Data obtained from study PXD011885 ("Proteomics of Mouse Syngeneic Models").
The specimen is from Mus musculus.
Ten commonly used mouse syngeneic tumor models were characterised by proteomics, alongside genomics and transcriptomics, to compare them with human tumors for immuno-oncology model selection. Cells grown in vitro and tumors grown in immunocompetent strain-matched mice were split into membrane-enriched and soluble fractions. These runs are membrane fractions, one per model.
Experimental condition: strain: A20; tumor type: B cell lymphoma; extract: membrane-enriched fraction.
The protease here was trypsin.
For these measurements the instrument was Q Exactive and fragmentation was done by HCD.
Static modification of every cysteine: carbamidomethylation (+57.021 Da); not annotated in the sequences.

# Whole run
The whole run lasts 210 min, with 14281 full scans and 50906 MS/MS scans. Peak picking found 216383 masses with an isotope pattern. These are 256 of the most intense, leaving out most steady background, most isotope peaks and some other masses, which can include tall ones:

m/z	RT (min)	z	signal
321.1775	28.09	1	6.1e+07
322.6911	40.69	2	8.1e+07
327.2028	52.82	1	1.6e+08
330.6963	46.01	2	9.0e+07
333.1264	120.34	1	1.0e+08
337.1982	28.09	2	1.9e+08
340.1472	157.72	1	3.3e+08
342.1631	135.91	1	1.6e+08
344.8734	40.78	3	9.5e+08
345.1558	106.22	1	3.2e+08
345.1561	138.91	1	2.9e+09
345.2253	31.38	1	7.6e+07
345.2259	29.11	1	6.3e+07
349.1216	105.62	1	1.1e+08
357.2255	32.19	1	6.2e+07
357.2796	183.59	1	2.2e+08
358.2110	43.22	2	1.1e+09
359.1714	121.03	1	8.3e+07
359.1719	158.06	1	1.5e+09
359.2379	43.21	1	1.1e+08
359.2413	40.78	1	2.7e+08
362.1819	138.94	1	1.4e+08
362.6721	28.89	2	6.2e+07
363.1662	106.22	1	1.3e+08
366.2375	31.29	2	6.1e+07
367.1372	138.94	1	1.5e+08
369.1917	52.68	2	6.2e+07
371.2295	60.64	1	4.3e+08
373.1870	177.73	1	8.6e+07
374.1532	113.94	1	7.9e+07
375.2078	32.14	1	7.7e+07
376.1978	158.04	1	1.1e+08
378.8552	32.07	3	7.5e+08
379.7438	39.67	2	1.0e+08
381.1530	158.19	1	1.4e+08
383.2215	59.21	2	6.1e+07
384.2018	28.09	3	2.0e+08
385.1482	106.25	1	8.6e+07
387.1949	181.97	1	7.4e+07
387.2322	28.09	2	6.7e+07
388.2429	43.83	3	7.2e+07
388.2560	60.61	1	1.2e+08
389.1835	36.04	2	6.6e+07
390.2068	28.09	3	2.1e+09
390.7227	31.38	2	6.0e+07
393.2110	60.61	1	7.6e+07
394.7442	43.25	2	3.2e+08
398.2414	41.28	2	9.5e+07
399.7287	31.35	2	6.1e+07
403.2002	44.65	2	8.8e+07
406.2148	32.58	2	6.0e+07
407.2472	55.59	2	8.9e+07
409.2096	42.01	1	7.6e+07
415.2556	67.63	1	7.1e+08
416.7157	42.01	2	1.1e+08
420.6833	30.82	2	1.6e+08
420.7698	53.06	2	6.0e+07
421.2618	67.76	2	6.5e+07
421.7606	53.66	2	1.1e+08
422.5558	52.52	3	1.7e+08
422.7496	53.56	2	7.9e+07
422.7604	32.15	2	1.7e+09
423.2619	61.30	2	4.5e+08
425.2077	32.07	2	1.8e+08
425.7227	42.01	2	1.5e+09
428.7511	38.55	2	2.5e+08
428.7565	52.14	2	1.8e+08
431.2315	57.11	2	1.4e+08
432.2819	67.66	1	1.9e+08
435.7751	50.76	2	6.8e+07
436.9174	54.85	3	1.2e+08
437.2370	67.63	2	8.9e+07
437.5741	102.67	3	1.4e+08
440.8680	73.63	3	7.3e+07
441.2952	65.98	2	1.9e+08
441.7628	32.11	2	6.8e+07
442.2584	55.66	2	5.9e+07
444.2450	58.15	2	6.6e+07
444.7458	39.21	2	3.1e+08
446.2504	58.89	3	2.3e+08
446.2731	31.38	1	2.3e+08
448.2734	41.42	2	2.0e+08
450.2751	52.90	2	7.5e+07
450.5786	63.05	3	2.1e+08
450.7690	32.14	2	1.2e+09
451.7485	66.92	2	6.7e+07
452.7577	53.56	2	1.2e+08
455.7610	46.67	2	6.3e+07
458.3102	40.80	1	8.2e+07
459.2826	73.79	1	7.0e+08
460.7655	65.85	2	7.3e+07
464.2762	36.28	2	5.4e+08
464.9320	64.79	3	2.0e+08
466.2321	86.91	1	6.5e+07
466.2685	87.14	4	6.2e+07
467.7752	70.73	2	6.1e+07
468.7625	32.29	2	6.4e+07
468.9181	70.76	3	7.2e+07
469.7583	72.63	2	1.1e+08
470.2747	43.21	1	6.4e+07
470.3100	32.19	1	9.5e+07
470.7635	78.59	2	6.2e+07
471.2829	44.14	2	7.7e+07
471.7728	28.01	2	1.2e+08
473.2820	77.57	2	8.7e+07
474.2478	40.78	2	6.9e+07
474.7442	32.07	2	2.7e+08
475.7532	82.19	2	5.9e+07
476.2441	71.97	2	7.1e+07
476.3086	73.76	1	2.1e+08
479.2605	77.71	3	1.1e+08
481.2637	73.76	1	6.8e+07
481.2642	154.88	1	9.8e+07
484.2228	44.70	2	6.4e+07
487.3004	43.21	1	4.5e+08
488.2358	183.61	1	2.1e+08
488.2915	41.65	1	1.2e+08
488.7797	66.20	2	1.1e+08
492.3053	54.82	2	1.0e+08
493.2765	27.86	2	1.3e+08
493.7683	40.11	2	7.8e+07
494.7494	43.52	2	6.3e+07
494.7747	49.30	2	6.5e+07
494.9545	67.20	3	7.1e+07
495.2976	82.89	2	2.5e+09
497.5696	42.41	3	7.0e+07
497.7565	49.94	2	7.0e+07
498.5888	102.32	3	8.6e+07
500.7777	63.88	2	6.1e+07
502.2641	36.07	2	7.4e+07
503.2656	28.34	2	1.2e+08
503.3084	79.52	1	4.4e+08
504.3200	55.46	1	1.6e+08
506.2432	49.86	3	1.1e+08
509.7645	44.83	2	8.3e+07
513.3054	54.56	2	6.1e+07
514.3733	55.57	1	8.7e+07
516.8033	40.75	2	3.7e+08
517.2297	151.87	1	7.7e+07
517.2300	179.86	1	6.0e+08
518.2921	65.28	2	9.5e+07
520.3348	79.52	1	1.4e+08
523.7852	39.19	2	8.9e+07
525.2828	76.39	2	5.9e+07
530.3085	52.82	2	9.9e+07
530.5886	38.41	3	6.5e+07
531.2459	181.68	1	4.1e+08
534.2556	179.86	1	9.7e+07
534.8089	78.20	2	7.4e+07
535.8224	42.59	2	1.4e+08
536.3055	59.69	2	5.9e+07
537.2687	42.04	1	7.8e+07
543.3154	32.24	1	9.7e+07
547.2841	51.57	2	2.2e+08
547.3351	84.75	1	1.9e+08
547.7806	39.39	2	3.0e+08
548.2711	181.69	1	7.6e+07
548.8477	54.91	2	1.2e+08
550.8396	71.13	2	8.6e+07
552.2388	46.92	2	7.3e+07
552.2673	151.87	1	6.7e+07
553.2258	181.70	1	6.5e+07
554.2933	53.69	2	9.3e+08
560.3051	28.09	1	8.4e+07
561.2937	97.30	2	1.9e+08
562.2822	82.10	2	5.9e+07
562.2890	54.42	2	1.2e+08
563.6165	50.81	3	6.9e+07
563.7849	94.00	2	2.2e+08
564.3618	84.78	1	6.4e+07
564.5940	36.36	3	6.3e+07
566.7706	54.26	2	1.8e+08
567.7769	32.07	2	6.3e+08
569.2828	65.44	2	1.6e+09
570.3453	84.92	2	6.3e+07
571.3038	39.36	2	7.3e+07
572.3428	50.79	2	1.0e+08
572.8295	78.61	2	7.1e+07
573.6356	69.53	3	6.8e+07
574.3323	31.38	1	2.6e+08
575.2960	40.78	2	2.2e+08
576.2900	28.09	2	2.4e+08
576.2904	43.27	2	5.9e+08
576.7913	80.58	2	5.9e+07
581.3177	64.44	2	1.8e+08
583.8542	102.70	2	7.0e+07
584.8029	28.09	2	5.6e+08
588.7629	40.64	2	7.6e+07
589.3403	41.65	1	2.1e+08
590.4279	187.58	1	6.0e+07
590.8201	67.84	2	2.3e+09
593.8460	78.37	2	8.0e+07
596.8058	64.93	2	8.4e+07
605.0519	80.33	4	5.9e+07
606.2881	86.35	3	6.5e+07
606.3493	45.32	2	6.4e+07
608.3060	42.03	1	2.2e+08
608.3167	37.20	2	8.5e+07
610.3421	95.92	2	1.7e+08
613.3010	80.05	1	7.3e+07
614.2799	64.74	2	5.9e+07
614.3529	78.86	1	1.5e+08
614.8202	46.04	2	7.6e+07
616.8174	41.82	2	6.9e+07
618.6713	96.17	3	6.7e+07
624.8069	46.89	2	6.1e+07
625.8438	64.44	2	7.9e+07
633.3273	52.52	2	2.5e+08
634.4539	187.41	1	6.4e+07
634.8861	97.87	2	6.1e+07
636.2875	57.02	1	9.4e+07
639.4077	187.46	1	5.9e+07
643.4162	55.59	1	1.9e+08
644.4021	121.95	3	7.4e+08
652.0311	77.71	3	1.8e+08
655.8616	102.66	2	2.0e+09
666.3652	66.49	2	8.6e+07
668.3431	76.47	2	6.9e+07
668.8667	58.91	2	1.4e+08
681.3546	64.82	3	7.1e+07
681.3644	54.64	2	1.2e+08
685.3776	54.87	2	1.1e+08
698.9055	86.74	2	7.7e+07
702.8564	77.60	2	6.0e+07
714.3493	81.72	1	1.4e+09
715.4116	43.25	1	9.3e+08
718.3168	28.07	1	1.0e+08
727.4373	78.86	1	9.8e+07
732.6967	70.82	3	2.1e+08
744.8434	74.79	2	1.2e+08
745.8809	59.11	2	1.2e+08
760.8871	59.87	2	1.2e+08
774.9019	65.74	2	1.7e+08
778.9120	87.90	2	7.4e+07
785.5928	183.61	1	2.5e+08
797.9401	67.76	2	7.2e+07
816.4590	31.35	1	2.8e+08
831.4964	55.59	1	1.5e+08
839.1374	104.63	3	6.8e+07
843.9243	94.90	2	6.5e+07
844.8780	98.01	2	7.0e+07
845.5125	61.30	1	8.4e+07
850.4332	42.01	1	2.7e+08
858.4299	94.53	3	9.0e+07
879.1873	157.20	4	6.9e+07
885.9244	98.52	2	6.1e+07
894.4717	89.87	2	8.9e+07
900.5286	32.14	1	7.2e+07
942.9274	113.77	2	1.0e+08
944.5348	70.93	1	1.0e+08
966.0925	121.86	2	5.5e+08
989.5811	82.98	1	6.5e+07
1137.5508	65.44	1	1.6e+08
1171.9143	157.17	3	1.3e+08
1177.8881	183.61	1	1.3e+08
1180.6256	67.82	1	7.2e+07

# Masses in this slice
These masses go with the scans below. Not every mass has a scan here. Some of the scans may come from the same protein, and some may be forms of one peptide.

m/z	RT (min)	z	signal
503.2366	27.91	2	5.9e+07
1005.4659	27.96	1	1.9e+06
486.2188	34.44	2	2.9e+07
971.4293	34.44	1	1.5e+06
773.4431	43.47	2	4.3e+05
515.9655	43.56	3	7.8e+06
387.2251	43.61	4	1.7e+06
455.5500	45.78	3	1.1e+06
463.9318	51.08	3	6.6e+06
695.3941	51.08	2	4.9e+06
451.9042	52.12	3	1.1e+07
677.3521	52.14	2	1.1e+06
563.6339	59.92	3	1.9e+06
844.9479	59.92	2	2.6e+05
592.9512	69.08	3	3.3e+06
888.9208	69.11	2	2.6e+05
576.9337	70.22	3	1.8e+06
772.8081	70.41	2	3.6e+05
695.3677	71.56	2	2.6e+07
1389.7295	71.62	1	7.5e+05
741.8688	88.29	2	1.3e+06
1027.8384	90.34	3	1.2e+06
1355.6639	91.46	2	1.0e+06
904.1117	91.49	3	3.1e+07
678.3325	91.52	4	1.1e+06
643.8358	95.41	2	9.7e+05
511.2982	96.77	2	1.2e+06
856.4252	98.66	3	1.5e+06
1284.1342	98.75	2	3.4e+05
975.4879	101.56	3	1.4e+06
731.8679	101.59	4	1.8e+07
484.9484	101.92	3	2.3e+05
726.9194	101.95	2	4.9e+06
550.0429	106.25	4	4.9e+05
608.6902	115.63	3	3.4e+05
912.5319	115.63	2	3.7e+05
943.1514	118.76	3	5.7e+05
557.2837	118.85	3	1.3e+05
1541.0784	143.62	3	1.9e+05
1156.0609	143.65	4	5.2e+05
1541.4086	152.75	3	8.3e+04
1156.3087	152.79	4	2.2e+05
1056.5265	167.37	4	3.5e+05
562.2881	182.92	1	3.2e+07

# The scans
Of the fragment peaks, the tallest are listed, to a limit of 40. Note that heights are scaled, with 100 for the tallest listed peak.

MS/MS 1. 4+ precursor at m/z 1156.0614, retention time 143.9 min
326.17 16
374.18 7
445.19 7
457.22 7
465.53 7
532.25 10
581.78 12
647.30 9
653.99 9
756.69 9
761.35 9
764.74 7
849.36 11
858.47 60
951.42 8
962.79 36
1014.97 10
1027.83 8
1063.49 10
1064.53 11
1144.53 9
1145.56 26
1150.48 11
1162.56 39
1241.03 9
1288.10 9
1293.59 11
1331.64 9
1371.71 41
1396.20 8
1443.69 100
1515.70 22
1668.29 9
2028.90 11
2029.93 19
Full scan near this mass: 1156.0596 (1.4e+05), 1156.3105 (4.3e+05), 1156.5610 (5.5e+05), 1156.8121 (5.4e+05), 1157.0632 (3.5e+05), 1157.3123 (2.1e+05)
Rank 1: NGDWTFQTLVMLETVPQSGEVYTCQVEHPSLTDPVTVEWK
Probability correct: 60%
Matched peaks: b7 (849.36); y7 (858.47); y25(3+) (962.79); b9 (1063.49); b10-H2O (1144.53); b10 (1162.56); b11 (1293.59); y12 (1371.71); y25(2+) (1443.69); b18-H2O (2029.93)

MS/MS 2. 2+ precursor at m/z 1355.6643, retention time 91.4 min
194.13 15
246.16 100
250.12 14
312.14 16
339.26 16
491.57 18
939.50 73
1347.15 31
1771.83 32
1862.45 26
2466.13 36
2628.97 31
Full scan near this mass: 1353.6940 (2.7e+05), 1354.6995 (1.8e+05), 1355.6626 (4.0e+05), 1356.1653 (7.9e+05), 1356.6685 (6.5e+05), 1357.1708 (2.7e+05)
Rank 1: AVTELGRPDAENWNSQPEILEDAR
Probability correct: 60%
Matched peaks: y2 (246.16); b9 (939.50); prec-NH3(2+) (1347.15); y15 (1771.83)

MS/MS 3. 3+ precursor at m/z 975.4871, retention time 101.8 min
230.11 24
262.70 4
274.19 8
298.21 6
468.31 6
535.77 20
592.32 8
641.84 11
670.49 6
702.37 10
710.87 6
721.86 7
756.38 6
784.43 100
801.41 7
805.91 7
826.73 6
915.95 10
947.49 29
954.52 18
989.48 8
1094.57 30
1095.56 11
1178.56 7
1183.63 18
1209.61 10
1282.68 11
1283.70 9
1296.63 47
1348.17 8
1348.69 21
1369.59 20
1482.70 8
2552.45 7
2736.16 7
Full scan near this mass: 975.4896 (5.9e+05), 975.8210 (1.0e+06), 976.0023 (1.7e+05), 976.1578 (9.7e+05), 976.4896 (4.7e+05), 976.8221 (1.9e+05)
Rank 1: TQPLEHHNLLVCSVSDFYPGNIEVR
Probability correct: 99%
Matched peaks: b2 (230.11); y2 (274.19); b9(2+) (535.77); b10(2+) (592.32); b11(2+) (641.84); b12(2+) (721.86); b13-H2O(2+) (756.38); y7 (784.43); b14-H2O(2+) (805.91); b16(2+) (915.95); y8 (947.49); b17(2+) (989.48); y9 (1094.57); y20(2+) (1178.56); b10 (1183.63); y10 (1209.61); b11 (1282.68); y11 (1296.63); y23(2+) (1348.17); y13 (1482.70)

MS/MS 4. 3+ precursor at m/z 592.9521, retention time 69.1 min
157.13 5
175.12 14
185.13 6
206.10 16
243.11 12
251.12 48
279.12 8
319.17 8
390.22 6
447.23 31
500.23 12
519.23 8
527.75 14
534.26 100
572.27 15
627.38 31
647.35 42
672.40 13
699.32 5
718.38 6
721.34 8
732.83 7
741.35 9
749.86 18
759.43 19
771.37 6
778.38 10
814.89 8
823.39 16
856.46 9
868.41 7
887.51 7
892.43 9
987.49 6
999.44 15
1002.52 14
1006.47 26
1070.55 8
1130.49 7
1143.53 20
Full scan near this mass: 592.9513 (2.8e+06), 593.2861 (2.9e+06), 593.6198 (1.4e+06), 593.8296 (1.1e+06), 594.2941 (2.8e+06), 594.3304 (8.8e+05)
Rank 1: MFNQLHNNMLSGAGSR
Probability correct: 99%
Matched peaks: y1 (175.12); internal-NQ (243.11); a2 (251.12); b2 (279.12); y3 (319.17); y5 (447.23); b8(2+) (500.23); y6 (534.26); y11(2+) (572.27); y7 (647.35); y14-NH3(2+) (741.35); y14(2+) (749.86); b6 (771.37); y8 (778.38); y15-NH3(2+) (814.89); y15(2+) (823.39); y9 (892.43); b8 (999.44); y10 (1006.47); b9 (1130.49); y11 (1143.53)

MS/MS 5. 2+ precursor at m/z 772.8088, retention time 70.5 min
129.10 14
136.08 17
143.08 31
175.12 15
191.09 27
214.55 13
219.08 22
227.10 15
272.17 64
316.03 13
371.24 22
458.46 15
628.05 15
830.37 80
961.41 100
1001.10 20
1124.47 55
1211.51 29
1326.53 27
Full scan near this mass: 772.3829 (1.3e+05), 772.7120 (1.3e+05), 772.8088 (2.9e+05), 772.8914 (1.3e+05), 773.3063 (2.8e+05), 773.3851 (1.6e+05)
Rank 1: SMDSYMNDDDVPR
Probability correct: 99%
Matched peaks: imm(Y) (136.08); y1 (175.12); a2 (191.09); b2 (219.08); y2 (272.17); y3 (371.24); y7 (830.37); y8 (961.41); y9 (1124.47); y10 (1211.51); y11 (1326.53)

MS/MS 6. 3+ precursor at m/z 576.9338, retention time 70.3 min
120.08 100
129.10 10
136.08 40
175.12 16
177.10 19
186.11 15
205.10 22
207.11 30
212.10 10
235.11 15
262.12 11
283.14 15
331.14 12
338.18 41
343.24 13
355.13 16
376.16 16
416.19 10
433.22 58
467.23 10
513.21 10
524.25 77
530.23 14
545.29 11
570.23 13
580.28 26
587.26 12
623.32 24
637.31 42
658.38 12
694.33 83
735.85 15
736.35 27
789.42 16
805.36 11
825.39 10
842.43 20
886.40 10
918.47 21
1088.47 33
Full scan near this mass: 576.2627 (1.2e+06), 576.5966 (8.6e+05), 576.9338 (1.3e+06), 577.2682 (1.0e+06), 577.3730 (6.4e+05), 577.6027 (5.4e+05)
Rank 1: EENLRFDSDVGEYR
Probability correct: 90%
Matched peaks: imm(F) (120.08); imm(Y) (136.08); y1 (175.12); y2 (338.18); b3-H2O (355.13); y3 (467.23); y4 (524.25); y5 (623.32); y12(2+) (735.85); b9-H2O (1088.47)

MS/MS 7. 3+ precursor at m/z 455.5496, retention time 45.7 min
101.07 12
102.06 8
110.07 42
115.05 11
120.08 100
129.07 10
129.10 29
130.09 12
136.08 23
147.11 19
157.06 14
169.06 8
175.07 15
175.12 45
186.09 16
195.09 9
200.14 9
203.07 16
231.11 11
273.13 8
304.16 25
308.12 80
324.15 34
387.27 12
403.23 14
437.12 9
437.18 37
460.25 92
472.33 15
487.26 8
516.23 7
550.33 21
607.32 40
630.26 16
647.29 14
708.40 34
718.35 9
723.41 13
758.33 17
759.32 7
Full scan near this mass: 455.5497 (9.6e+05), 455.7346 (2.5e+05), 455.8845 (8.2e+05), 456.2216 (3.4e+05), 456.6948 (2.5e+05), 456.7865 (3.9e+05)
Rank 1: ASHGYGGQFGVER
Probability correct: 99%
Matched peaks: imm(Q) (101.07); imm(E) (102.06); imm(H) (110.07); internal-GG (115.05); imm(F) (120.08); imm(Y) (136.08); y1 (175.12); internal-GQ (186.09); internal-HG (195.09); y2 (304.16); y3 (403.23); y4 (460.25); b5 (516.23); y5 (607.32); b7 (630.26); y6-NH3 (718.35); b8 (758.33)

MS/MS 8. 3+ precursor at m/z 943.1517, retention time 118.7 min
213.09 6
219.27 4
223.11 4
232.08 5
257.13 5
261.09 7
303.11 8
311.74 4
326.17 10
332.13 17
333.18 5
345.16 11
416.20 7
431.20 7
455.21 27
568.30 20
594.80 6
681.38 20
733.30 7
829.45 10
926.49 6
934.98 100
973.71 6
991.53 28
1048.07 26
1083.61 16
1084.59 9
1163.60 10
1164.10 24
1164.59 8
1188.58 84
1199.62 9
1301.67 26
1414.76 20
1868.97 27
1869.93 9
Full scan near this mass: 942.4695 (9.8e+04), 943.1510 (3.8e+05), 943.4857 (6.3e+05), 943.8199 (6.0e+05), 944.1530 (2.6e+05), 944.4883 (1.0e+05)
Rank 1: AVMEACALLPDLEILPSGDRTEIGEK
Probability correct: 90%
Matched peaks: internal-PD (213.09); internal-AC (232.08); internal-ME (261.09); internal-ACA (303.11); internal-LPD (326.17); internal-MEA (332.13); y3 (333.18); internal-CAL (345.16); internal-ACAL (416.20); b4 (431.20); internal-PDLE (455.21); internal-PDLEI (568.30); y11(2+) (594.80); internal-PDLEIL (681.38); b7 (733.30); y17-NH3(2+) (926.49); y17(2+) (934.98); y18(2+) (991.53); y19(2+) (1048.07); y21(2+) (1163.60); y21(2+) isotope (1164.10); y11 (1188.58); y12 (1301.67); y13 (1414.76); y17 (1868.97)

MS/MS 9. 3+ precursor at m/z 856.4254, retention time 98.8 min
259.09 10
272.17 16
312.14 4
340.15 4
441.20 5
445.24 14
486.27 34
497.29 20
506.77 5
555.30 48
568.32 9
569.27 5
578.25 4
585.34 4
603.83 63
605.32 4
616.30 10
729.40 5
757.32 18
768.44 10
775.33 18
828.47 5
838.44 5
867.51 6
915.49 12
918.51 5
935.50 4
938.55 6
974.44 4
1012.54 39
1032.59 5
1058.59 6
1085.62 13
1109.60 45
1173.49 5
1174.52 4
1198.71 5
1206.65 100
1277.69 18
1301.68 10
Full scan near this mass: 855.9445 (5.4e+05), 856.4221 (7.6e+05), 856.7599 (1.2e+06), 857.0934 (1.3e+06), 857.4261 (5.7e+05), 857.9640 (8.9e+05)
Rank 1: EEVTMNAPMTSVAPPPSVLSQEPR
Probability correct: 90%
Matched peaks: b2 (259.09); y2 (272.17); b3-H2O (340.15); b4-H2O (441.20); y9(2+) (506.77); y10(2+) (555.30); y11(2+) (603.83); y5 (616.30); y6 (729.40); b7-H2O (757.32); b7 (775.33); y8 (915.49); y9 (1012.54); y10 (1109.60); b11-H2O (1173.49); y11 (1206.65); y12 (1277.69)

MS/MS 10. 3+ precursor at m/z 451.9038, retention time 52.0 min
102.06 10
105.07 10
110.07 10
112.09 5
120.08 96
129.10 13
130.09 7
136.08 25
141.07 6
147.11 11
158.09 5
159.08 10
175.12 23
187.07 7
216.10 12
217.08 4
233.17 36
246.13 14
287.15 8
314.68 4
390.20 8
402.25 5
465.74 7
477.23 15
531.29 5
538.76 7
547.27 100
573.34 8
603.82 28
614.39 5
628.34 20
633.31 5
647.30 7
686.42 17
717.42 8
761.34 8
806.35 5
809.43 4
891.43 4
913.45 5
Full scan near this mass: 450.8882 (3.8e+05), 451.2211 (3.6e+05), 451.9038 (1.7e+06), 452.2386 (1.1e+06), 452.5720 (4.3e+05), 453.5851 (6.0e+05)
Rank 1: FIYNREENLR
Probability correct: 99%
Matched peaks: imm(E) (102.06); imm(R-NH3) (112.09); imm(F) (120.08); imm(Y) (136.08); y1-NH3 (158.09); y1 (175.12); a2 (233.17); y3 (402.25); y7(2+) (465.74); y4 (531.29); y8-NH3(2+) (538.76); y8(2+) (547.27); y9(2+) (603.82); y7-NH3 (913.45)

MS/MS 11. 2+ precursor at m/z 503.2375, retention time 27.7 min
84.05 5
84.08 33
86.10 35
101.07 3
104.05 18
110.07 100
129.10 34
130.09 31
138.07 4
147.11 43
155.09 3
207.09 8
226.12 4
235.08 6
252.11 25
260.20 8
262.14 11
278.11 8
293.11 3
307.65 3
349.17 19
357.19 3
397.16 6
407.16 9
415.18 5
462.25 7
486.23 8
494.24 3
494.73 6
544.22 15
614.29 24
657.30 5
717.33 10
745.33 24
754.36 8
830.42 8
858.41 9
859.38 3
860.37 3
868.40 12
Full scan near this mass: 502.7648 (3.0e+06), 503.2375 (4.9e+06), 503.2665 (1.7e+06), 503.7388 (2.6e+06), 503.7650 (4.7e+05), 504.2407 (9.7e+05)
Rank 1: HNYEISDK
Probability correct: 99%
Matched peaks: imm(E-H2O) (84.05); imm(K-NH3) (84.08); imm(L/I) (86.10); imm(H) (110.07); y1-H2O (129.10); y1-NH3 (130.09); y1 (147.11); b2-NH3 (235.08); b2 (252.11); y2 (262.14); internal-NY (278.11); internal-YE (293.11); y3 (349.17); b3-H2O (397.16); internal-NYE (407.16); b3 (415.18); y4 (462.25); prec-NH3(2+) (494.73); b4 (544.22); b5 (657.30); y6 (754.36); y7 (868.40)

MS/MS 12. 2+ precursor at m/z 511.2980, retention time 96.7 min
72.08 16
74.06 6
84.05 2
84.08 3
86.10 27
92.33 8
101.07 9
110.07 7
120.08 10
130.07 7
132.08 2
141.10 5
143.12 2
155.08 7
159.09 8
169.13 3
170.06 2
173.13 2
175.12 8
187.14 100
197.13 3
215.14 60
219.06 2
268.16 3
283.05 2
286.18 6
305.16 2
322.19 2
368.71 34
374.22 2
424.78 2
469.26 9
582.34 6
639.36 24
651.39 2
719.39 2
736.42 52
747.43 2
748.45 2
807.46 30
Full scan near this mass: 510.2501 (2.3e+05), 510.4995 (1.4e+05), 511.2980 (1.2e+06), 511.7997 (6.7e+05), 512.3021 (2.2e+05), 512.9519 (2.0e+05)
Rank 1: TLAPGLFFR
Probability correct: 99%
Matched peaks: a1 (74.06); imm(L/I) (86.10); imm(F) (120.08); internal-PG (155.08); y1 (175.12); a2 (187.14); b2-H2O (197.13); b2 (215.14); b3-H2O (268.16); b3 (286.18); y2-NH3 (305.16); y2 (322.19); y6(2+) (368.71); y3 (469.26); y4 (582.34); y5 (639.36); y6-NH3 (719.39); y6 (736.42); y7 (807.46)

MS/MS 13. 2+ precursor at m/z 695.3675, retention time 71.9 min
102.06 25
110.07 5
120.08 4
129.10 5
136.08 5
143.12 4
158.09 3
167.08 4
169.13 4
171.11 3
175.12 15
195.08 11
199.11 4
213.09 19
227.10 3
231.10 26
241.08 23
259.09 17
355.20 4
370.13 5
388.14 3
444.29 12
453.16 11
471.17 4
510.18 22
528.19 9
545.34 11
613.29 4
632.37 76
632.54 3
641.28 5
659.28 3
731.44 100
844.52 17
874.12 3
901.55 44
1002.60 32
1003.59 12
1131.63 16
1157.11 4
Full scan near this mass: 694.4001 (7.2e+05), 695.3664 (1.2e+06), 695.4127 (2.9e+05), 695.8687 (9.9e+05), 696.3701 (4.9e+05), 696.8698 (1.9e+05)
Rank 1: EEETGIVSTGLVR
Probability correct: 99%
Matched peaks: a1 (102.06); internal-GI-CO (143.12); y1-NH3 (158.09); internal-GI (171.11); y1 (175.12); a2 (231.10); b2-H2O (241.08); b2 (259.09); b3-H2O (370.13); b3 (388.14); y4 (444.29); b4-H2O (471.17); b5-H2O (528.19); y5 (545.34); y6 (632.37); b6-H2O (641.28); b6 (659.28); y7 (731.44); y8 (844.52); y9 (901.55); y10 (1002.60); y11 (1131.63)

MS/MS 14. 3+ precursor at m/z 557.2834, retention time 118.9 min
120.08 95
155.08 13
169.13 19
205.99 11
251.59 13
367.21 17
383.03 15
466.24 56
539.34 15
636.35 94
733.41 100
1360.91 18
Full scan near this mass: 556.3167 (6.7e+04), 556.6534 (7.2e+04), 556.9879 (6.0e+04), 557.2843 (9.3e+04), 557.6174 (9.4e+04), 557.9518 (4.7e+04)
Rank 1: LMSELESFPGLFSGR
Probability correct: 60%
Matched peaks: imm(F) (120.08); internal-PG (155.08); y7(2+) (367.21); y4 (466.24); y6 (636.35); y7 (733.41)

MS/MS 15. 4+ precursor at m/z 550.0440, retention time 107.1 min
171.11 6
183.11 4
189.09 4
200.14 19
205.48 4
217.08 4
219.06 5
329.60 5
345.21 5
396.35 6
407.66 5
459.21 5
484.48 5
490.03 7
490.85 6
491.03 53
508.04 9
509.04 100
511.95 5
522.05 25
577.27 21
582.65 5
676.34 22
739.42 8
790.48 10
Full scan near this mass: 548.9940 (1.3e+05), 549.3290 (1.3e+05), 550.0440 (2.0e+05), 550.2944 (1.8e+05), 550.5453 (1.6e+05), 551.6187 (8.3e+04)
Rank 1: no peptide assigned

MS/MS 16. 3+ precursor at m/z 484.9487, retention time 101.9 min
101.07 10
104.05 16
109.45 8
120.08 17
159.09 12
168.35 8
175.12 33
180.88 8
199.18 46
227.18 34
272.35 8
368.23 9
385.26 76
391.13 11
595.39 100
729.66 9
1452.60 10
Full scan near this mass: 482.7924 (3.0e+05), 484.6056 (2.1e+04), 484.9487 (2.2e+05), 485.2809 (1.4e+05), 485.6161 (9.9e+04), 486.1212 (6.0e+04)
Rank 1: LLISGMDQPLPLR
Probability correct: 90%
Matched peaks: imm(Q) (101.07); imm(M) (104.05); y1 (175.12); a2 (199.18); b2 (227.18); y3-NH3 (368.23); y3 (385.26); internal-SGMD (391.13); y5 (595.39)

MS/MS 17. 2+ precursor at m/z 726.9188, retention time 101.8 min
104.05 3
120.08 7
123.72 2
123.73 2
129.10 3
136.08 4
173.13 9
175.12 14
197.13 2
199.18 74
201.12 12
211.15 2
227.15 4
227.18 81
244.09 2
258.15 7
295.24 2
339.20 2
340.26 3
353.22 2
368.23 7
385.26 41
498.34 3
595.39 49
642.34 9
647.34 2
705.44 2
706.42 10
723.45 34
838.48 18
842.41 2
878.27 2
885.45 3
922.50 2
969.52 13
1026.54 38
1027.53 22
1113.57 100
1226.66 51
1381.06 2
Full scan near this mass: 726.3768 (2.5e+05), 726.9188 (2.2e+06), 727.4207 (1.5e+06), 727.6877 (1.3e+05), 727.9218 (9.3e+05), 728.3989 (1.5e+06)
The same neutral mass as scan 16, at another charge and at about the same time. Shared peaks include that scan's b2, y1, y3 and y5.
Rank 1: LLISGMDQPLPLR
Probability correct: 99%
Matched peaks: imm(M) (104.05); internal-IS-CO (173.13); y1 (175.12); a2 (199.18); internal-IS (201.12); internal-PL (211.15); b2 (227.18); internal-DQ (244.09); internal-ISG (258.15); internal-QPL (339.20); b3 (340.26); y3-NH3 (368.23); y3 (385.26); y4 (498.34); y5 (595.39); y6-NH3 (706.42); y6 (723.45); y7 (838.48); y8 (969.52); y9 (1026.54); y10 (1113.57); y11 (1226.66)

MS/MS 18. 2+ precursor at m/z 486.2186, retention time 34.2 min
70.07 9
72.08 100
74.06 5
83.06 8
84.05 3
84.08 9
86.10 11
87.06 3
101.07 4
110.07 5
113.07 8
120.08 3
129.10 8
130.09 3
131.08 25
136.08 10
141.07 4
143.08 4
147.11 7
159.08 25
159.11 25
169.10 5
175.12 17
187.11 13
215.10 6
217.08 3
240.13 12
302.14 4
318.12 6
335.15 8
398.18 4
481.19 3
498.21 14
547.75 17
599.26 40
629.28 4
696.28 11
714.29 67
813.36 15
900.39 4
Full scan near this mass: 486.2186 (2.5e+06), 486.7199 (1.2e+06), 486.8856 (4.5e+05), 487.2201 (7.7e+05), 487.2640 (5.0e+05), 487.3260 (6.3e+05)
Rank 1: ASVDTYCR
Probability correct: 99%
Matched peaks: imm(V) (72.08); imm(T) (74.06); a2 (131.08); imm(Y) (136.08); b2-H2O (141.07); b2 (159.08); internal-SV-CO (159.11); internal-SV-H2O (169.10); y1 (175.12); internal-SV (187.11); internal-VD (215.10); internal-DT (217.08); b3-H2O (240.13); internal-SVD (302.14); y2-NH3 (318.12); y2 (335.15); y6-H2O(2+) (398.18); y3-NH3 (481.19); y3 (498.21); y4 (599.26); y5-H2O (696.28); y5 (714.29); y6 (813.36); y7 (900.39)

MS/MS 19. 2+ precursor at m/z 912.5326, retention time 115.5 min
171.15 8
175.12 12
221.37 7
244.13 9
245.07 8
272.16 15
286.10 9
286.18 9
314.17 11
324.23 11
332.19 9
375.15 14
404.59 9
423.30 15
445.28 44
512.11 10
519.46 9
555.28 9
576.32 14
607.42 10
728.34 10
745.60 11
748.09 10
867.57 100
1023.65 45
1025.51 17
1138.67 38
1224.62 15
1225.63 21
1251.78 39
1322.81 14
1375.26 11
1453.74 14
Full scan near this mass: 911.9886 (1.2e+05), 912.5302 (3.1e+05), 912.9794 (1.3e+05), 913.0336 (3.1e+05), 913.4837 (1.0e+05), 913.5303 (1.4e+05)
Rank 1: VVSSEALDGVPILVLANK
Probability correct: 90%
Matched peaks: a2 (171.15); y2-NH3 (244.13); b3 (286.18); internal-EAL (314.17); internal-PIL (324.23); y3 (332.19); internal-SSEA (375.15); internal-VPIL (423.30); y4 (445.28); b6-H2O (555.28); internal-PILVLA (607.42); y8 (867.57); y10 (1023.65); y11 (1138.67); y12 (1251.78); y13 (1322.81)

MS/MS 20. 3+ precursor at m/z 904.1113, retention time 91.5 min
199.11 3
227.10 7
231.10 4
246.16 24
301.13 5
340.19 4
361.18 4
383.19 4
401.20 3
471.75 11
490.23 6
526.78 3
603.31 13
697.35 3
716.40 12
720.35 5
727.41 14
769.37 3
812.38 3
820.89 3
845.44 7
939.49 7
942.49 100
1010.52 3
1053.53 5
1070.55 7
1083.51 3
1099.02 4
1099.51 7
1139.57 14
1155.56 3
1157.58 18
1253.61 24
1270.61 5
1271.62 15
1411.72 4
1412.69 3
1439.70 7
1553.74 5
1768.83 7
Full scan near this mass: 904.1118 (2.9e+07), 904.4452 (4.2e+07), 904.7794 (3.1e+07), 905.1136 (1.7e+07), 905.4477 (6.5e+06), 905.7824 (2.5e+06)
Rank 1: AVTELGRPDAENWNSQPEILEDAR
Probability correct: 99%
Matched peaks: internal-PE-CO (199.11); internal-PE (227.10); internal-TE (231.10); y2 (246.16); internal-NW (301.13); internal-PEI (340.19); y3 (361.18); b4-H2O (383.19); b4 (401.20); y8(2+) (471.75); y4 (490.23); y9-H2O(2+) (526.78); y5 (603.31); internal-PEILED (697.35); y6 (716.40); b13(2+) (720.35); b7 (727.41); b15-NH3(2+) (812.38); b15(2+) (820.89); y7 (845.44); b9 (939.49); y8 (942.49); b10 (1010.52); y9-NH3 (1053.53); y9 (1070.55); y19(2+) (1099.02); b11 (1139.57); y20(2+) (1155.56); y10 (1157.58); b12 (1253.61); y22(2+) (1270.61); y11 (1271.62); b13 (1439.70); b14 (1553.74); b16 (1768.83)

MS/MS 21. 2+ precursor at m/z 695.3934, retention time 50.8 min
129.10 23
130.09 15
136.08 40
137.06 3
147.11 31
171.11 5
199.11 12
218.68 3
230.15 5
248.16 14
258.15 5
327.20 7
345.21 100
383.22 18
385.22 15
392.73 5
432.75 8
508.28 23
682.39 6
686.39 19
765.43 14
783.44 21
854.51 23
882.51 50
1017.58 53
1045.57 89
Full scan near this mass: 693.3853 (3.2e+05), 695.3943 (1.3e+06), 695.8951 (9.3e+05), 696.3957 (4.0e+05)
Rank 1: RVEPTVTVYPTK
Probability correct: 99%
Matched peaks: y1-H2O (129.10); y1-NH3 (130.09); imm(Y) (136.08); y1 (147.11); internal-PT-CO (171.11); internal-PT (199.11); y2-H2O (230.15); y2 (248.16); y3-H2O (327.20); y3 (345.21); b7-H2O(2+) (383.22); b3 (385.22); b8-H2O(2+) (432.75); y4 (508.28); b6 (682.39); prec-H2O(2+) (686.39); b7-H2O (765.43); b7 (783.44); a8 (854.51); b8 (882.51); a9 (1017.58); b9 (1045.57)

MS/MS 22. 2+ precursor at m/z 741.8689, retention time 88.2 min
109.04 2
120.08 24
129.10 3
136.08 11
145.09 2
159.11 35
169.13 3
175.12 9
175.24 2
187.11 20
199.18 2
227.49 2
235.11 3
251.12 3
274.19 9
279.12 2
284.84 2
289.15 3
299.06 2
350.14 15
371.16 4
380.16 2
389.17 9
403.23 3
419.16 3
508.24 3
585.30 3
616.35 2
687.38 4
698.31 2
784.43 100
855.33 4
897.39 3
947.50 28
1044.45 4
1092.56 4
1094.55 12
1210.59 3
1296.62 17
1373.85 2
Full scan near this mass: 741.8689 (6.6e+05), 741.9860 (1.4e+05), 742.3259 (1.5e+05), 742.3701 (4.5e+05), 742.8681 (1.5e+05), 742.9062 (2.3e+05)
Compared with scan 3, this peptide measures about 1441.72 Da lighter. The peaks in common include that scan's y2, y7, y8, y9 and y11.
Rank 1: SVSDFYPGNIEVR
Probability correct: 99%
Matched peaks: imm(F) (120.08); imm(Y) (136.08); a2 (159.11); y1 (175.12); b2 (187.11); y2 (274.19); internal-SDF (350.14); b4-H2O (371.16); b4 (389.17); y3 (403.23); y6 (687.38); y7 (784.43); y8 (947.50); y9 (1094.55); y11 (1296.62)

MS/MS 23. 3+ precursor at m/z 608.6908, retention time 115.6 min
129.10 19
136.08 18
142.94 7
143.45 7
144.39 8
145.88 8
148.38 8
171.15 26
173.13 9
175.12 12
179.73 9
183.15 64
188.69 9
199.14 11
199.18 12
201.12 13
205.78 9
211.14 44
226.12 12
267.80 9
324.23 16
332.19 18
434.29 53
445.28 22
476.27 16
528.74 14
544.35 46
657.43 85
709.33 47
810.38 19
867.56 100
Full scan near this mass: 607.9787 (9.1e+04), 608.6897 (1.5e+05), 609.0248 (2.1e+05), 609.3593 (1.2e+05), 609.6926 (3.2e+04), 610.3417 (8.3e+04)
Rank 1: VVSSEALDGVPILVLANK
Probability correct: 90%
Matched peaks: y1-H2O (129.10); a2 (171.15); internal-PI-CO (183.15); b2 (199.14); internal-PI (211.14); internal-PIL (324.23); y3 (332.19); y8(2+) (434.29); y4 (445.28); y5 (544.35); y6 (657.43)

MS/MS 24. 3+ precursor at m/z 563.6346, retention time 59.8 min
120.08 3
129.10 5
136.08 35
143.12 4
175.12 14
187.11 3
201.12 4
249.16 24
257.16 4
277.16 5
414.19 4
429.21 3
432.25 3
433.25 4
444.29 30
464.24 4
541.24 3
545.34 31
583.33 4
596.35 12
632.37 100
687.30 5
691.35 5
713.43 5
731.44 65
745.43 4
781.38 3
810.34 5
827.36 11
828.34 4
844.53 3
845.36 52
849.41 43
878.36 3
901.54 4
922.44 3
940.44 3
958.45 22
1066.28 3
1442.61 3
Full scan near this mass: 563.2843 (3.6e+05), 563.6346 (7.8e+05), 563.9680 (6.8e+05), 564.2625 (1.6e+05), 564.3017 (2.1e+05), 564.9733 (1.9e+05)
Compared with scan 13, this peptide measures about 299.16 Da heavier. Shared peaks include scan 13's y1, y4, y5, y6, y7, y8 and y9. Moved by the same mass: that scan's b3 to 687.30 (b6 here), b6 to 958.45 (b9 here).
Rank 1: NGKEEETGIVSTGLVR
Probability correct: 99%
Matched peaks: y1 (175.12); internal-VS (187.11); y2-NH3 (257.16); b4 (429.21); y4 (444.29); y5 (545.34); y6 (632.37); b6 (687.30); y7-H2O (713.43); y7 (731.44); b8-H2O (827.36); b8-NH3 (828.34); y8 (844.53); b8 (845.36); y9 (901.54); b9-H2O (940.44); b9 (958.45)

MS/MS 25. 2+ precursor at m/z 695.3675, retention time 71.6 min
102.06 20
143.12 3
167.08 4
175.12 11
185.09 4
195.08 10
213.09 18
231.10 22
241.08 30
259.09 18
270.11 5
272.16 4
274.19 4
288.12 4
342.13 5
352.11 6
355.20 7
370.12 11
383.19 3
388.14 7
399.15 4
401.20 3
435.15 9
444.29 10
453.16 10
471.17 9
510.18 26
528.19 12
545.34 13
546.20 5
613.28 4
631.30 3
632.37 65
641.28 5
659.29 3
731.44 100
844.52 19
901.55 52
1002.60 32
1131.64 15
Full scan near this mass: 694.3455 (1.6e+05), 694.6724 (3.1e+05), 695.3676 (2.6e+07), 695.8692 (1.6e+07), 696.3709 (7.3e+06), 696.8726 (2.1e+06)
The same precursor as scan 13 and at about the same time. Recurring here: scan 13's y4, y5, y6, y7, y8, y9, y10 and y11.
Rank 1: EEETGIVSTGLVR
Probability correct: 99%
Matched peaks: a1 (102.06); y1 (175.12); a2 (231.10); b2-H2O (241.08); b2 (259.09); internal-ETG-H2O (270.11); internal-TGI (272.16); y2 (274.19); internal-ETG (288.12); b3-H2O (370.12); b3 (388.14); internal-ETGI (401.20); y4 (444.29); b4-H2O (471.17); b5-H2O (528.19); y5 (545.34); b5 (546.20); a6 (631.30); y6 (632.37); b6-H2O (641.28); b6 (659.29); y7 (731.44); y8 (844.52); y9 (901.55); y10 (1002.60); y11 (1131.64)

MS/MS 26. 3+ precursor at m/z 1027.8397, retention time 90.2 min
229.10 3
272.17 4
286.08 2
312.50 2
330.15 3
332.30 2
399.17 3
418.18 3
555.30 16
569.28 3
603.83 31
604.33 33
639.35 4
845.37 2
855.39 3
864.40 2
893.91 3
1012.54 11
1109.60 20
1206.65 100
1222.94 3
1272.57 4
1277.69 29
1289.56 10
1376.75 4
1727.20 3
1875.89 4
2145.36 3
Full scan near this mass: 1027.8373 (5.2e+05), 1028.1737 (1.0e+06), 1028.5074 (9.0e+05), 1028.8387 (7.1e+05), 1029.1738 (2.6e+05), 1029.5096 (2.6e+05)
Compared with scan 9, the neutral mass is about 514.24 Da heavier. Recurring here: scan 9's y2, y9, y10, y10(2+), y11, y11(2+) and y12. Shifted by that mass: scan 9's b7 to 1289.56 (b11 here).
Rank 1: QEEKEEVTMNAPMTSVAPPPSVLSQEPR
Probability correct: 90%
Matched peaks: internal-PM (229.10); y2 (272.17); internal-PMT (330.15); internal-TMNA (418.18); y10(2+) (555.30); y11(2+) (603.83); y11(2+) isotope (604.33); y12(2+) (639.35); b16-H2O(2+) (893.91); y9 (1012.54); y10 (1109.60); y11 (1206.65); y12 (1277.69); b11 (1289.56); y13 (1376.75)

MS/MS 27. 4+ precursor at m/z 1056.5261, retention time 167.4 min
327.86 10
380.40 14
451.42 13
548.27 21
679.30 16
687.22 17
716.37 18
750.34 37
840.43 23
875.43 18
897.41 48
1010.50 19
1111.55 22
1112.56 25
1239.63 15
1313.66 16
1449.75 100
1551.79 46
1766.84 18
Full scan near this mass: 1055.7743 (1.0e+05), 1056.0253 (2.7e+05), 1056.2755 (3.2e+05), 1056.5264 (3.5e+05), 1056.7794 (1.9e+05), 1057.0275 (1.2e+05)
Rank 1: VYSNSVYEILENGQPAGVCILEYATPLQTLFAMSQDAK via the M+3 peak
Probability correct: 35%
Other possibilities: VYSNSVYEILEN[+0.9840]GQPAGVCILEYATPLQTLFAMSQDAK via the M+2 peak, 20%
Matched peaks under the best match: y5 (548.27); y6 (679.30); y13-H2O(2+) (716.37); y7 (750.34); y8 (897.41); y9 (1010.50); y10 (1111.55); y10 isotope (1112.56); y13 (1449.75)

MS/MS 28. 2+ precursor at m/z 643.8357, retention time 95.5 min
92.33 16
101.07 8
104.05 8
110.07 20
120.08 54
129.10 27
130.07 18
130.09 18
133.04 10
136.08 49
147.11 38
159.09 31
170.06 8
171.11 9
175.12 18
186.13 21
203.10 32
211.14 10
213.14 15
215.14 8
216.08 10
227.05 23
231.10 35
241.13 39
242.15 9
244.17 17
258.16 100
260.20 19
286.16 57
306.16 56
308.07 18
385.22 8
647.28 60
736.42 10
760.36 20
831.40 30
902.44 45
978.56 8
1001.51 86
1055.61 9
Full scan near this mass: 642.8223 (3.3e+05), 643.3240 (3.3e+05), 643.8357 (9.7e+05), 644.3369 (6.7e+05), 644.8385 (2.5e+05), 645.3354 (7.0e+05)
Rank 1: WVVAALPEDMR
Probability correct: 99%
Matched peaks: imm(M) (104.05); imm(W) (159.09); internal-VA (171.11); y1 (175.12); internal-LP (211.14); internal-VAA (242.15); a2 (258.16); b2 (286.16); y2 (306.16); b3 (385.22); y5 (647.28); y6 (760.36); y7 (831.40); y8 (902.44); y9 (1001.51)

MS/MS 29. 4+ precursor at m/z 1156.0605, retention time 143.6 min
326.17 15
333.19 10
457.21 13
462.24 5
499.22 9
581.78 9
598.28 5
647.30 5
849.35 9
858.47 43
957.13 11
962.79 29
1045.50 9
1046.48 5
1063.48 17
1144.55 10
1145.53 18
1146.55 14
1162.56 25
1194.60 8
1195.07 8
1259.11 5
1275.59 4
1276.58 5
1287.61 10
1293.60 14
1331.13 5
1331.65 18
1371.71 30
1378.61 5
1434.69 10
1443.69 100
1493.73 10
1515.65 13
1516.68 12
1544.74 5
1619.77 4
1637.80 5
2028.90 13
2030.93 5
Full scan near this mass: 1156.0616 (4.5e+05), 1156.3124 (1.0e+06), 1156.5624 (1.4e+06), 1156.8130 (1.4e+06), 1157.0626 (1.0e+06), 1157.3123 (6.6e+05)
Rank 1: NGDWTFQTLVMLETVPQSGEVYTCQVEHPSLTDPVTVEWK
Probability correct: 90%
Matched peaks: y2 (333.19); y3 (462.24); internal-PQSGE (499.22); internal-PQSGEV (598.28); b7 (849.35); y7 (858.47); y25(3+) (962.79); b9 (1063.48); b10-H2O (1144.55); b10-NH3 (1145.53); b10 (1162.56); y20(2+) (1194.60); y21(2+) (1259.11); b11-H2O (1275.59); b11-NH3 (1276.58); y22(2+) (1287.61); b11 (1293.60); y23(2+) (1331.13); y12 (1371.71); y25-H2O(2+) (1434.69); y25(2+) (1443.69); b14-NH3 (1619.77); y14 (1637.80); b36(2+) (2030.93)

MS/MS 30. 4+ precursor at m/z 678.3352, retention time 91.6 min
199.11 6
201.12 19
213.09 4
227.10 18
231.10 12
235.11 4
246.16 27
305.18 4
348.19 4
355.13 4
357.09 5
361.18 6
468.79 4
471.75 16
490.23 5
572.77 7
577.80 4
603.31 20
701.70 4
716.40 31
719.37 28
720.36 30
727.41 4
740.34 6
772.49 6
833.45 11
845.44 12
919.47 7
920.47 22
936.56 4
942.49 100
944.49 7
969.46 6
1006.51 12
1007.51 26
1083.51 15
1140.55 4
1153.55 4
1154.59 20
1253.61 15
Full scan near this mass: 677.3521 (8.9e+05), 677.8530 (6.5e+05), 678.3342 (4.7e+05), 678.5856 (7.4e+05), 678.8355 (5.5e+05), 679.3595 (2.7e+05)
Same neutral mass as scan 20, at another charge and at about the same time. Shared peaks include that scan's y2, y3, y4, y5, y6, y7, y8 and y8(2+).
Rank 1: AVTELGRPDAENWNSQPEILEDAR
Probability correct: 90%
Matched peaks: internal-PE-CO (199.11); internal-PD (213.09); internal-PE (227.10); internal-TE (231.10); y2 (246.16); y3 (361.18); y8(2+) (471.75); y4 (490.23); y5 (603.31); y6 (716.40); b13(2+) (720.36); b7 (727.41); y7 (845.44); y8 (942.49); y10-NH3 (1140.55); b12 (1253.61)
Further peaks fit a co-eluting peptide: SLFSSIGEVESAK [z=2] - b2 (201.12); y3 (305.18); b3 (348.19); y9 (919.47); b9 (920.47); y10 (1006.51)

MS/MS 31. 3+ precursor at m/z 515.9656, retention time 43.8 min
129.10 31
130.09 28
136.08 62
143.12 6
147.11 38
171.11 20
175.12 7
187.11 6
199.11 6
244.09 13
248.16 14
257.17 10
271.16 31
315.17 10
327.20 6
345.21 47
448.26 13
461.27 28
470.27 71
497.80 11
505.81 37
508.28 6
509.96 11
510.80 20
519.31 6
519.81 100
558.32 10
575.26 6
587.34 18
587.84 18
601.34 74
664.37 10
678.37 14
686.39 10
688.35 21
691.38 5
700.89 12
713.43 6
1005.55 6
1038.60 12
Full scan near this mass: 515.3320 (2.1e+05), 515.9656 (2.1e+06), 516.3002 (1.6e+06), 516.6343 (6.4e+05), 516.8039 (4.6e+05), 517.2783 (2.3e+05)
Against scan 21, the neutral mass is about 156.10 Da heavier. Shared peaks include that scan's y1, y2, y3 and y4. Moved by the same mass: scan 21's b8 to 1038.60 (b9 here).
Rank 1: RRVEPTVTVYPTK
Probability correct: 99%
Matched peaks: y1-H2O (129.10); y1-NH3 (130.09); imm(Y) (136.08); y1 (147.11); internal-PT-CO (171.11); internal-PT (199.11); y2 (248.16); b4(2+) (271.16); y3-H2O (327.20); y3 (345.21); b8-H2O(2+) (461.27); b8(2+) (470.27); y4 (508.28); prec-H2O(3+) (509.96); b9-H2O(2+) (510.80); b9(2+) (519.81); b10(2+) (601.34); y12-H2O(2+) (686.39); b12-H2O(2+) (691.38); b9 (1038.60)

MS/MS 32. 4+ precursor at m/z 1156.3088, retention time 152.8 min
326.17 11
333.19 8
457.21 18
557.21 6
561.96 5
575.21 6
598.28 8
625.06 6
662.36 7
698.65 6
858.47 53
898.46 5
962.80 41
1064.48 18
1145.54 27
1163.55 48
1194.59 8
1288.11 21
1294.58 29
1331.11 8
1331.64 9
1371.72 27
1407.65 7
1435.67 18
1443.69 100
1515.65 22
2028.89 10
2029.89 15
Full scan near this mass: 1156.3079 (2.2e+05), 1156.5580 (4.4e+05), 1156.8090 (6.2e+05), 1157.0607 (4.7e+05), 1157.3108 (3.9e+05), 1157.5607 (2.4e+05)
Relative to scan 29, this peptide measures about 0.99 Da heavier. The peaks in common include scan 29's y2, y7, y12, y20(2+), y23(2+), y25(2+) and y25(3+). Shifted by that mass: scan 29's b9 to 1064.48, b10 to 1163.55, b11 to 1294.58.
Rank 1: N[+0.9840]GDWTFQTLVMLETVPQSGEVYTCQVEHPSLTDPVTVEWK
Probability correct: 85%
Matched peaks: y2 (333.19); b5-H2O (557.21); b5 (575.21); internal-PQSGEV (598.28); y5 (662.36); y7 (858.47); y25(3+) (962.80); b9 (1064.48); b10-H2O (1145.54); b10 (1163.55); y20(2+) (1194.59); b11 (1294.58); y23(2+) (1331.11); y12 (1371.72); b12 (1407.65); y25(2+) (1443.69)

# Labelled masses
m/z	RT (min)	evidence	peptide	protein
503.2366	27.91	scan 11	HNYEISDK	H-2 class II histocompatibility antigen, E-D beta chain (P01915) (or a close relative)
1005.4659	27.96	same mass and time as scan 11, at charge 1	HNYEISDK	H-2 class II histocompatibility antigen, E-D beta chain (P01915) (or a close relative)
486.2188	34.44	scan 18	ASVDTYCR	H-2 class II histocompatibility antigen, E-D beta chain (P01915)
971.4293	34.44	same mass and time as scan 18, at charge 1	ASVDTYCR	H-2 class II histocompatibility antigen, E-D beta chain (P01915)
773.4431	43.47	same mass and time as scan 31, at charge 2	RRVEPTVTVYPTK	H-2 class II histocompatibility antigen, E-D beta chain (P01915) (or a close relative)
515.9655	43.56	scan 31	RRVEPTVTVYPTK	H-2 class II histocompatibility antigen, E-D beta chain (P01915) (or a close relative)
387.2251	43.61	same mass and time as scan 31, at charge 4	RRVEPTVTVYPTK	H-2 class II histocompatibility antigen, E-D beta chain (P01915) (or a close relative)
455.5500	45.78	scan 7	ASHGYGGQFGVER	Hcls1
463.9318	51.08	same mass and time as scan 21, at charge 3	RVEPTVTVYPTK	H-2 class II histocompatibility antigen, E-D beta chain (P01915) (or a close relative)
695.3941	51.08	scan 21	RVEPTVTVYPTK	H-2 class II histocompatibility antigen, E-D beta chain (P01915) (or a close relative)
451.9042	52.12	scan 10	FIYNREENLR	H-2 class II histocompatibility antigen, E-D beta chain (P01915)
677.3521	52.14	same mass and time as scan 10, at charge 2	FIYNREENLR	H-2 class II histocompatibility antigen, E-D beta chain (P01915)
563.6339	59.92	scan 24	NGKEEETGIVSTGLVR	H-2 class II histocompatibility antigen, E-D beta chain (P01915)
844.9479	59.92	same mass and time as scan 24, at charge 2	NGKEEETGIVSTGLVR	H-2 class II histocompatibility antigen, E-D beta chain (P01915)
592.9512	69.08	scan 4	MFNQLHNNMLSGAGSR	Sting1
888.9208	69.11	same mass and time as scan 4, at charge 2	MFNQLHNNMLSGAGSR	Sting1
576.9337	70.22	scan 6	EENLRFDSDVGEYR	H-2 class II histocompatibility antigen, E-D beta chain (P01915)
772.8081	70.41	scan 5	SMDSYMNDDDVPR	Cdca7
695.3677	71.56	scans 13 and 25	EEETGIVSTGLVR	H-2 class II histocompatibility antigen, E-D beta chain (P01915)
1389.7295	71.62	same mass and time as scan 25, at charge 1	EEETGIVSTGLVR	H-2 class II histocompatibility antigen, E-D beta chain (P01915)
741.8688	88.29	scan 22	SVSDFYPGNIEVR	H-2 class II histocompatibility antigen, E-D beta chain (P01915) (or a close relative)
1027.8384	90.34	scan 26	QEEKEEVTMNAPMTSVAPPPSVLSQEPR	Sting1
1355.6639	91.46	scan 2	AVTELGRPDAENWNSQPEILEDAR (uncertain)	H-2 class II histocompatibility antigen, E-D beta chain (P01915), if the peptide is right
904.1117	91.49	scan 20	AVTELGRPDAENWNSQPEILEDAR	H-2 class II histocompatibility antigen, E-D beta chain (P01915)
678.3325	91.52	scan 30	AVTELGRPDAENWNSQPEILEDAR	H-2 class II histocompatibility antigen, E-D beta chain (P01915)
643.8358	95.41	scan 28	WVVAALPEDMR	a variant or close relative of Mia2
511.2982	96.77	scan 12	TLAPGLFFR	Dhrs7b
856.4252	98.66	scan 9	EEVTMNAPMTSVAPPPSVLSQEPR	Sting1
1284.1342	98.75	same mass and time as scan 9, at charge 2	EEVTMNAPMTSVAPPPSVLSQEPR	Sting1
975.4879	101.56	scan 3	TQPLEHHNLLVCSVSDFYPGNIEVR	H-2 class II histocompatibility antigen, E-D beta chain (P01915) (or a close relative)
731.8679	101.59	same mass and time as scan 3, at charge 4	TQPLEHHNLLVCSVSDFYPGNIEVR	H-2 class II histocompatibility antigen, E-D beta chain (P01915) (or a close relative)
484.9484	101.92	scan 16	LLISGMDQPLPLR	Sting1
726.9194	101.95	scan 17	LLISGMDQPLPLR	Sting1
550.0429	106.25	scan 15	unknown	-
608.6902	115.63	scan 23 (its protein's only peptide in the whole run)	VVSSEALDGVPILVLANK	Arfrp1 (rests on one peptide)
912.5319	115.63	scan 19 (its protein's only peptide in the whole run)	VVSSEALDGVPILVLANK	Arfrp1 (rests on one peptide)
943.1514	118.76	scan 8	AVMEACALLPDLEILPSGDRTEIGEK	Abcc1
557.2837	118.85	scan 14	LMSELESFPGLFSGR (uncertain)	Cdca7, if the peptide is right
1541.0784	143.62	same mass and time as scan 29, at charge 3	NGDWTFQTLVMLETVPQSGEVYTCQVEHPSLTDPVTVEWK	H-2 class II histocompatibility antigen, E-D beta chain (P01915) (or a close relative)
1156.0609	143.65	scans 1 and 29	NGDWTFQTLVMLETVPQSGEVYTCQVEHPSLTDPVTVEWK	H-2 class II histocompatibility antigen, E-D beta chain (P01915) (or a close relative)
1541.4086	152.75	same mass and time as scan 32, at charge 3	N[+0.9840]GDWTFQTLVMLETVPQSGEVYTCQVEHPSLTDPVTVEWK	H-2 class II histocompatibility antigen, E-D beta chain (P01915) (or a close relative)
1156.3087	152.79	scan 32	N[+0.9840]GDWTFQTLVMLETVPQSGEVYTCQVEHPSLTDPVTVEWK	H-2 class II histocompatibility antigen, E-D beta chain (P01915) (or a close relative)
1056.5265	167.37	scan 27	VYSNSVYEILENGQPAGVCILEYATPLQTLFAMSQDAK via the M+3 peak (only a guess)	Sting1, if the peptide is right
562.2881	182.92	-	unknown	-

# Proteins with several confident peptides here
- Scans 3, 6, 10, 11, 13, 18, 20, 21, 22, 24, 25, 29, 30, 31 and 32: 12 peptides of H-2 class II histocompatibility antigen, E-D beta chain (P01915). These scans cover residues 57-115, 120-157 and 161-216 of its 264 residues. 6 of the peptides could also come from a close relative. Scans 1 and 2 may belong here too.
- Scans 4, 9, 16, 17 and 26: 4 peptides of Stimulator of interferon genes protein (Sting1, Q3TBT3). These scans cover residues 180-195 and 334-374 of its 378 residues. Scan 27 may belong here too.